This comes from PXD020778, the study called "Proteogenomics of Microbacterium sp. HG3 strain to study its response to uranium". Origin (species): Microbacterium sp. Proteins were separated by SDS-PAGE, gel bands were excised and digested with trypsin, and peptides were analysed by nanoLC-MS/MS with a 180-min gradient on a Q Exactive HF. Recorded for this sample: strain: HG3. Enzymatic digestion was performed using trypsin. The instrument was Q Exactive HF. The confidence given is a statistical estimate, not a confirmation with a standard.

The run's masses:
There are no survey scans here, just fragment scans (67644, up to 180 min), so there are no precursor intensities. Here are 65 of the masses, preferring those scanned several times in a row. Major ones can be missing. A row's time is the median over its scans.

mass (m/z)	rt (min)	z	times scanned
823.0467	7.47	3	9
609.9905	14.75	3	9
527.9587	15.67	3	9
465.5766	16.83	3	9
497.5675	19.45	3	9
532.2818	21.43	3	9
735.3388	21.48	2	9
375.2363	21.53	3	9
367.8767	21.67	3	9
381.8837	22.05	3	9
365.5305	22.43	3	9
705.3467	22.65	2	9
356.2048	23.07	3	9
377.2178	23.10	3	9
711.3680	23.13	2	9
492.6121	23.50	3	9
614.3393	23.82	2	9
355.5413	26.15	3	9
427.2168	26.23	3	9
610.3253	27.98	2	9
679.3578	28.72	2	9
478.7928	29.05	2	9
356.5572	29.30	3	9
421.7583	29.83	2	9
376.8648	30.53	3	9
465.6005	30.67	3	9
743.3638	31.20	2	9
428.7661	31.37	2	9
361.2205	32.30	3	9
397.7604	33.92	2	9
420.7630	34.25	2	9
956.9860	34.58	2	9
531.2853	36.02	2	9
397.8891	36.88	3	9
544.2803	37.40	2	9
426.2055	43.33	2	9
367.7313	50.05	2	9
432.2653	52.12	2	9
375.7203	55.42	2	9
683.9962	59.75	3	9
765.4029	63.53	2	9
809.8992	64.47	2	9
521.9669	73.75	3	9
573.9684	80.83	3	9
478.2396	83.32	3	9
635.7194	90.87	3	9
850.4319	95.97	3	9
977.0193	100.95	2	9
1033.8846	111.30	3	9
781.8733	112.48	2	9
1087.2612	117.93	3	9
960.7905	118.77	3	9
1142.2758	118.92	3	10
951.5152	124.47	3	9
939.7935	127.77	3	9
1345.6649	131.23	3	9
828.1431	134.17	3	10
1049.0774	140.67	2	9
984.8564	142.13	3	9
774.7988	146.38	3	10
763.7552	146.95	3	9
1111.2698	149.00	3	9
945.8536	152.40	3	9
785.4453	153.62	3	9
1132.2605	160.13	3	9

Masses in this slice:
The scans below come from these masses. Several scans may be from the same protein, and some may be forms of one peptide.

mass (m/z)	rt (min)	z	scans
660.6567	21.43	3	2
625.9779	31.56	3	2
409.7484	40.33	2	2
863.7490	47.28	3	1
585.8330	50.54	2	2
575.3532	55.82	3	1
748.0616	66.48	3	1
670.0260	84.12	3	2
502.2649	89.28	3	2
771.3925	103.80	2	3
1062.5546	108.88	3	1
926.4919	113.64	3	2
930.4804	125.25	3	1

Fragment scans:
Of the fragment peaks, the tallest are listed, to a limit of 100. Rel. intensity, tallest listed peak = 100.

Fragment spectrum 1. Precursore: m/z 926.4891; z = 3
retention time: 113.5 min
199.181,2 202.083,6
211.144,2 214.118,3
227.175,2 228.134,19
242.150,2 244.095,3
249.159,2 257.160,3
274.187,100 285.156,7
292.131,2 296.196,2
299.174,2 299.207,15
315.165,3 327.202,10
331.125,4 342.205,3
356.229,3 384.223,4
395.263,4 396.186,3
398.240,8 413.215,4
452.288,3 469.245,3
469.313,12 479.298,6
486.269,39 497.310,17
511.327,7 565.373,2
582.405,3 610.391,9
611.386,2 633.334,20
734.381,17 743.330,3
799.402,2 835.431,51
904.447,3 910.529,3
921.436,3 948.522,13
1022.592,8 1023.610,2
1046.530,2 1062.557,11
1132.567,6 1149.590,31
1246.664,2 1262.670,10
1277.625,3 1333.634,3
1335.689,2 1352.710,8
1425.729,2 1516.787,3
Peptide call: AVGVGIIGAGNISDQYLSNLTTFPDVR
How sure: 0.99
Labelled peaks:
  199.18 int. II-CO
  202.08 int. SN
  214.12 int. GVG
  227.18 int. II
  228.13 b3
  242.15 int. IGA
  244.10 int. DQ
  257.16 y2-NH3
  274.19 y2
  285.16 int. GNI
  292.13 int. QY
  299.17 int. IGAG
  299.21 a4
  315.17 int. NIS
  327.20 b4
  331.13 int. SDQ
  356.23 a5
  384.22 b5
  469.25 y4-NH3
  469.31 a6
  479.30 b6-H2O
  486.27 y4
  497.31 b6
  610.39 b7
  633.33 y5
  734.38 y6
  835.43 y7
  948.52 y8
  1022.59 b12
  1062.56 y9
  1132.57 y10-NH3
  1149.59 y10
  1262.67 y11
  1335.69 b15-NH3
  1352.71 b15
  1425.73 y12

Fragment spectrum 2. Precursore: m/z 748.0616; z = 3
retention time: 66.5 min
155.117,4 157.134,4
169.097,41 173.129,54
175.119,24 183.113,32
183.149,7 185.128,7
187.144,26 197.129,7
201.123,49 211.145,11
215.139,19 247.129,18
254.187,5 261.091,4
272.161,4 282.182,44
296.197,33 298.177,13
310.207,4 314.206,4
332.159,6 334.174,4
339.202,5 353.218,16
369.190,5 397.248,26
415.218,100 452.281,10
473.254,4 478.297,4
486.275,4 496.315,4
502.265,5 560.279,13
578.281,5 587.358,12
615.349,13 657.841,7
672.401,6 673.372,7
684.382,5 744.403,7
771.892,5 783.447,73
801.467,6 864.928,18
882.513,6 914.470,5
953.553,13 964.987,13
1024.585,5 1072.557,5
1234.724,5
Peptide call: VTLTVADLDGEREVALSSPNR
How sure: 0.99
Labelled peaks:
  173.13 a2
  175.12 y1
  183.11 b2-H2O
  201.12 b2
  272.16 int. TVA
  296.20 b3-H2O
  314.21 b3
  369.19 y3-NH3
  397.25 b4-H2O
  473.25 y4
  496.32 b5-H2O
  560.28 y5
  657.84 y12++
  673.37 y6
  744.40 y7
  771.89 y14++
  864.93 y16++
  914.47 y17++
  964.99 y18++

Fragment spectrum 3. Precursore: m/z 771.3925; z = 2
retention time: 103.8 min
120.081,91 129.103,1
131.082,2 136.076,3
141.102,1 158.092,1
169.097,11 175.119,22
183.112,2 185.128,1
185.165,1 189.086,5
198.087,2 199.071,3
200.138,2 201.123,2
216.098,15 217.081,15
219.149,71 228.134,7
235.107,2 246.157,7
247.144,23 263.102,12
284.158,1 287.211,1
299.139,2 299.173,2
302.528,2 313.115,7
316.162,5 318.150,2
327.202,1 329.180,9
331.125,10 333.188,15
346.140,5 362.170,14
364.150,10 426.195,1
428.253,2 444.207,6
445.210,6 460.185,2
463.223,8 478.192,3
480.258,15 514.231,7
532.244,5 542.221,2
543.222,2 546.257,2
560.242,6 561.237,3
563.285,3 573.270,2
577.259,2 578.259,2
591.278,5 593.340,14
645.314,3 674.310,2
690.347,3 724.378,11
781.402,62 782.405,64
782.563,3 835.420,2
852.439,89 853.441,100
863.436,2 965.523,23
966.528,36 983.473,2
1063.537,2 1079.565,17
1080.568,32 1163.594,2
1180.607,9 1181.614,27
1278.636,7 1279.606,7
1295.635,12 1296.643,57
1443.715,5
Peptide call: VFDTNLAGMLFSAR
How sure: 0.99
Labelled peaks:
  120.08 Imm-F
  158.09 y1-NH3
  175.12 y1
  185.13 int. LA
  189.09 int. DT-CO
  198.09 int. TN-H2O
  199.07 int. DT-H2O
  200.14 int. NL-CO
  216.10 int. TN
  217.08 int. DT
  219.15 a2
  228.13 int. NL
  235.11 int. FS
  246.16 y2
  247.14 b2
  263.10 int. FD
  299.17 int. NLA
  313.12 int. DTN-H2O
  316.16 y3-NH3
  329.18 int. TNL
  331.13 int. DTN
  333.19 y3
  346.14 int. FDT-H2O
  362.17 b3
  364.15 int. FDT
  444.21 int. DTNL
  445.21 b4-H2O
  463.22 b4
  478.19 int. FDTN
  480.26 y4
  560.24 b5-NH3
  577.26 b5
  593.34 y5
  690.35 b6
  724.38 y6
  781.40 y7
  835.42 y8-NH3
  852.44 y8
  965.52 y9
  1079.57 y10
  1163.59 y11-NH3
  1180.61 y11
  1278.64 b12-H2O
  1279.61 b12-NH3
  1295.64 y12
  1296.64 b12

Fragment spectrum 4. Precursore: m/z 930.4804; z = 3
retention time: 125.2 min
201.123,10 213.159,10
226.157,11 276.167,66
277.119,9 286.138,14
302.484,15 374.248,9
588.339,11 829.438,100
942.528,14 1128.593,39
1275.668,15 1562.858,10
Peptide call: IAAASLEQTGLTAWTFGELPEVLDTR
How sure: 0.60
Next best: other (prob. 0.40)
Labelled peaks:
  201.12 int. SL
  213.16 int. VL
  276.17 y2
  829.44 y7
  942.53 y8
  1128.59 y10
  1275.67 y11

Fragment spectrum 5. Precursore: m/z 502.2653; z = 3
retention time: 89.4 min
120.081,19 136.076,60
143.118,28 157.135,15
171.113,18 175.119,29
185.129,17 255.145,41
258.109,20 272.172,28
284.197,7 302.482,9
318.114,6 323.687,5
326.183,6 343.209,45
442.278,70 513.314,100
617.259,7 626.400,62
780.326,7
Peptide call: IGEAMDYVLAVAPR
How sure: 0.98
Labelled peaks:
  136.08 Imm-Y
  143.12 a2
  157.14 int. LA-CO
  171.11 b2
  175.12 y1
  185.13 int. LA
  255.15 y2-NH3
  258.11 int. GEA
  272.17 y2
  284.20 int. VLA
  318.11 int. AMD
  326.18 y3-NH3
  343.21 y3
  442.28 y4
  513.31 y5
  617.26 b6
  626.40 y6
  780.33 b7

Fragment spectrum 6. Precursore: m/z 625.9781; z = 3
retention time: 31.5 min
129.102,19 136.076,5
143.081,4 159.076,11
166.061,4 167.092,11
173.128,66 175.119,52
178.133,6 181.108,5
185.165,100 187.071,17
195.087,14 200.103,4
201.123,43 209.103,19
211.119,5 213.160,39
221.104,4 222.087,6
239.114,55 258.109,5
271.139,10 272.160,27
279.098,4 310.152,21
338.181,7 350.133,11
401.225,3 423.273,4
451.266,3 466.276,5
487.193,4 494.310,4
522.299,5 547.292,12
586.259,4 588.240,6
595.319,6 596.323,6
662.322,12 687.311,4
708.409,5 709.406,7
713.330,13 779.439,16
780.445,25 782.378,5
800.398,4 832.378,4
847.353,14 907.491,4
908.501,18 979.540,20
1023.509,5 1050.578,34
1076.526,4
Peptide call: LVTHAYDVLSDDESRR
How sure: 0.90
Labelled peaks:
  136.08 Imm-Y
  175.12 y1
  185.17 a2
  213.16 b2
  310.15 int. THA
  338.18 int. VTH
  350.13 int. AYD
  401.23 y3-NH3
  423.27 a4
  451.27 b4
  487.19 int. HAYD
  494.31 a5
  522.30 b5
  547.29 y4
  662.32 y5
  713.33 y12++
  782.38 b7-H2O
  800.40 b7
  832.38 y14++
  847.35 y7-NH3
  1076.53 y9

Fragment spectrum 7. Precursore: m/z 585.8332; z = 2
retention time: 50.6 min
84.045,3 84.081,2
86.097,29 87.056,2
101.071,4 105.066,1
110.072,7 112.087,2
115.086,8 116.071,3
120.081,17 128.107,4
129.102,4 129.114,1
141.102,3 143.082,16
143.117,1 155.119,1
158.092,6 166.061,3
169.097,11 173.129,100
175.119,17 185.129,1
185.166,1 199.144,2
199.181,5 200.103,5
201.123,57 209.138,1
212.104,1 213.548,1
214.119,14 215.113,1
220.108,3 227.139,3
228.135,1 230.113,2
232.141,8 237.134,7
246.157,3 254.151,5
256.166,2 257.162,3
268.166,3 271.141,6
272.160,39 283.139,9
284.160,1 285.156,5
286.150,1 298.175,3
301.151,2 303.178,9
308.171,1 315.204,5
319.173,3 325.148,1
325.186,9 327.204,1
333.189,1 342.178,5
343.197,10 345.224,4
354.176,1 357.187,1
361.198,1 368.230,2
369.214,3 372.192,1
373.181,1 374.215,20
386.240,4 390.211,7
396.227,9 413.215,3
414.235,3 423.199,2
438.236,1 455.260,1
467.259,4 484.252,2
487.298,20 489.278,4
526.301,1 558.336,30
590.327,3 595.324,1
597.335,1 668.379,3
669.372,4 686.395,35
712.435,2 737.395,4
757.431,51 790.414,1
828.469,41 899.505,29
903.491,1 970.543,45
Peptide call: SIAAAAQAIAAGR
How sure: 0.99
Labelled peaks:
  84.05 Imm-Q-NH3
  86.10 Imm-L/I
  101.07 Imm-Q
  112.09 Imm-R-NH3
  115.09 int. AA-CO
  129.11 Imm-R
  143.08 int. AA
  158.09 y1-NH3
  173.13 a2
  175.12 y1
  185.13 int. IA
  200.10 int. AQ
  201.12 b2
  214.12 int. AAA
  215.11 y2-NH3
  232.14 y2
  254.15 b3-H2O
  256.17 int. IAA
  271.14 int. AAQ
  272.16 b3
  285.16 int. AAAA
  286.15 y3-NH3
  303.18 y3
  315.20 a4
  325.19 b4-H2O
  327.20 int. IAAA
  342.18 int. AAAQ
  343.20 b4
  357.19 y4-NH3
  374.22 y4
  386.24 a5
  396.23 b5-H2O
  414.24 b5
  467.26 b6-H2O
  487.30 y5
  558.34 y6
  595.32 b7-H2O
  669.37 y7-NH3
  686.40 y7
  757.43 y8
  828.47 y9
  899.51 y10
  970.54 y11

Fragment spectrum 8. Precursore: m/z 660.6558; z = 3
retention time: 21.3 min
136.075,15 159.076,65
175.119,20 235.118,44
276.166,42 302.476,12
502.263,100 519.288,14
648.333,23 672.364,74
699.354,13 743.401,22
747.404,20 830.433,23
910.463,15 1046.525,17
Peptide call: SALPHAHGYSESAGLPETR
How sure: 0.90
Labelled peaks:
  136.08 Imm-Y
  159.08 b2
  175.12 y1
  235.12 int. PH
  276.17 y2
  502.26 y4
  672.36 y6
  743.40 y7
  830.43 y8
  1046.53 y10

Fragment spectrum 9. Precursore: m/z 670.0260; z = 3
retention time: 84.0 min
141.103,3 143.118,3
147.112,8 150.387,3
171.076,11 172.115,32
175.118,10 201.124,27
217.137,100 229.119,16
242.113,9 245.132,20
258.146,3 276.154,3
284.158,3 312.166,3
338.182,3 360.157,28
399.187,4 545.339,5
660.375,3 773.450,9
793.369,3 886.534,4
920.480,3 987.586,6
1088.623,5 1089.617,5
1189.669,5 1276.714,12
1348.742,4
Peptide call: MLDISTASTTTLIDRLEK
How sure: 0.99
Labelled peaks:
  147.11 y1
  201.12 int. IS
  217.14 a2
  229.12 int. LD
  245.13 b2
  258.15 y2-H2O
  276.15 y2
  360.16 b3
  545.34 y4
  660.38 y5
  773.45 y6
  886.53 y7
  987.59 y8
  1088.62 y9
  1089.62 y9 13C
  1189.67 y10
  1276.71 y11

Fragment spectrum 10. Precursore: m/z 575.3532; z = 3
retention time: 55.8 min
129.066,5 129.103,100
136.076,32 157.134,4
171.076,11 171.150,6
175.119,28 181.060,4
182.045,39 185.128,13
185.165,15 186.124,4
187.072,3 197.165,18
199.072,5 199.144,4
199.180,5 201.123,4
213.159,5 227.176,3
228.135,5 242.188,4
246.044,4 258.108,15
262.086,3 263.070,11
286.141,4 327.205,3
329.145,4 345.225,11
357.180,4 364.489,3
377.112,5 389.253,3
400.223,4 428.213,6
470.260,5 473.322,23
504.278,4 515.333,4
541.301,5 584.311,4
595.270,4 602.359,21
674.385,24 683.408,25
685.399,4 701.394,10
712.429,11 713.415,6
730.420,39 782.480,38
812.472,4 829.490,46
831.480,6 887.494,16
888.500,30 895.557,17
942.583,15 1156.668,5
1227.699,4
Peptide call: KLLAAADVIVQEGLRK
How sure: 0.99
Labelled peaks:
  129.10 y1-H2O
  242.19 b2
  258.11 int. AAD
  286.14 int. ADV
  327.21 int. LAAA
  329.15 int. AAAD
  428.21 int. QEGL
  470.26 int. IVQE
  473.32 y4
  602.36 y5
  683.41 b7
  685.40 y13++
  730.42 y6
  782.48 b8
  812.47 y7-NH3
  829.49 y7
  895.56 b9
  942.58 y8
  1156.67 y10
  1227.70 y11

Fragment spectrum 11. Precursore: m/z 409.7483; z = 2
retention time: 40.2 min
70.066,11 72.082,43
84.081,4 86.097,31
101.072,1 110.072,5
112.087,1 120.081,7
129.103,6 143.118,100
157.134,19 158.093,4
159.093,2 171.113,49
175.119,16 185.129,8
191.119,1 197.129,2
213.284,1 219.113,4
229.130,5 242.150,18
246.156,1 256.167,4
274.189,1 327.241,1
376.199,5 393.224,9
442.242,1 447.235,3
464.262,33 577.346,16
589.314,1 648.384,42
Peptide call: AVAIAFAR
How sure: 0.99
Labelled peaks:
  72.08 Imm-V
  86.10 Imm-L/I
  112.09 Imm-R-NH3
  120.08 Imm-F
  143.12 a2
  157.13 int. AI-CO
  158.09 y1-NH3
  171.11 b2
  175.12 y1
  185.13 int. AI
  191.12 int. AF-CO
  219.11 int. AF
  229.13 y2-NH3
  242.15 b3
  246.16 y2
  256.17 int. AIA
  376.20 y3-NH3
  393.22 y3
  447.24 y4-NH3
  464.26 y4
  577.35 y5
  648.38 y6

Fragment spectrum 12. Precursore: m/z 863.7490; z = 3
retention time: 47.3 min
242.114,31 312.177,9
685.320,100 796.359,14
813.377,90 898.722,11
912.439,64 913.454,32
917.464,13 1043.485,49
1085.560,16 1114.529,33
Peptide call: GTTSSVLRDPATGTMAMVQGGQMHR
How sure: 0.90
Labelled peaks:
  242.11 b3-H2O
  312.18 y2
  685.32 y6
  796.36 y7-NH3
  813.38 y7
  912.44 y8
  917.46 b9
  1043.49 y9
  1085.56 b11
  1114.53 y10

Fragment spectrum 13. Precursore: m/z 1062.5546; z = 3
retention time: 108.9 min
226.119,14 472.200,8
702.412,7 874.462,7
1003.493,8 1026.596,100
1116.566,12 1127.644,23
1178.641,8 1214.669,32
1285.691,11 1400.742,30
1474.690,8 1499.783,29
Peptide call: VLTSSSDLAEIDGADLVVDASTPQVSIEVVR
How sure: 0.90
Labelled peaks:
  226.12 int. PQ
  702.41 y6
  874.46 b9
  1003.49 b10
  1026.60 y9
  1116.57 b11
  1127.64 y10
  1214.67 y11
  1285.69 y12
  1400.74 y13
  1474.69 b15
  1499.78 y14

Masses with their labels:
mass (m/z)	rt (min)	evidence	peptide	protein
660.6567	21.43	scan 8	SALPHAHGYSESAGLPETR	-
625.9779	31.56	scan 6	LVTHAYDVLSDDESRR	-
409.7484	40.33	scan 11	AVAIAFAR	SDR family oxidoreductase (A0ACD4B4K0)
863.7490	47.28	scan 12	GTTSSVLRDPATGTMAMVQGGQMHR	-
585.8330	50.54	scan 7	SIAAAAQAIAAGR	-
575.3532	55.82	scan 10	KLLAAADVIVQEGLRK	-
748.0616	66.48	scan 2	VTLTVADLDGEREVALSSPNR	-
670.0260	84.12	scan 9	MLDISTASTTTLIDRLEK	-
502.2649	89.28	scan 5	IGEAMDYVLAVAPR	-
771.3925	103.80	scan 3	VFDTNLAGMLFSAR	SDR family oxidoreductase (A0ACD4B4K0)
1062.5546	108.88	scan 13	VLTSSSDLAEIDGADLVVDASTPQVSIEVVR	-
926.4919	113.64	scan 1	AVGVGIIGAGNISDQYLSNLTTFPDVR	-
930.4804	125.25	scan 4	IAAASLEQTGLTAWTFGELPEVLDTR (uncertain)	-

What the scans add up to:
- Scans 3 and 11: 2 peptides of SDR family oxidoreductase (NMQ05_15120, A0ACD4B4K0, Microbacterium maritypicum). These scans cover residues 65-72 and 157-170 of its 294 residues.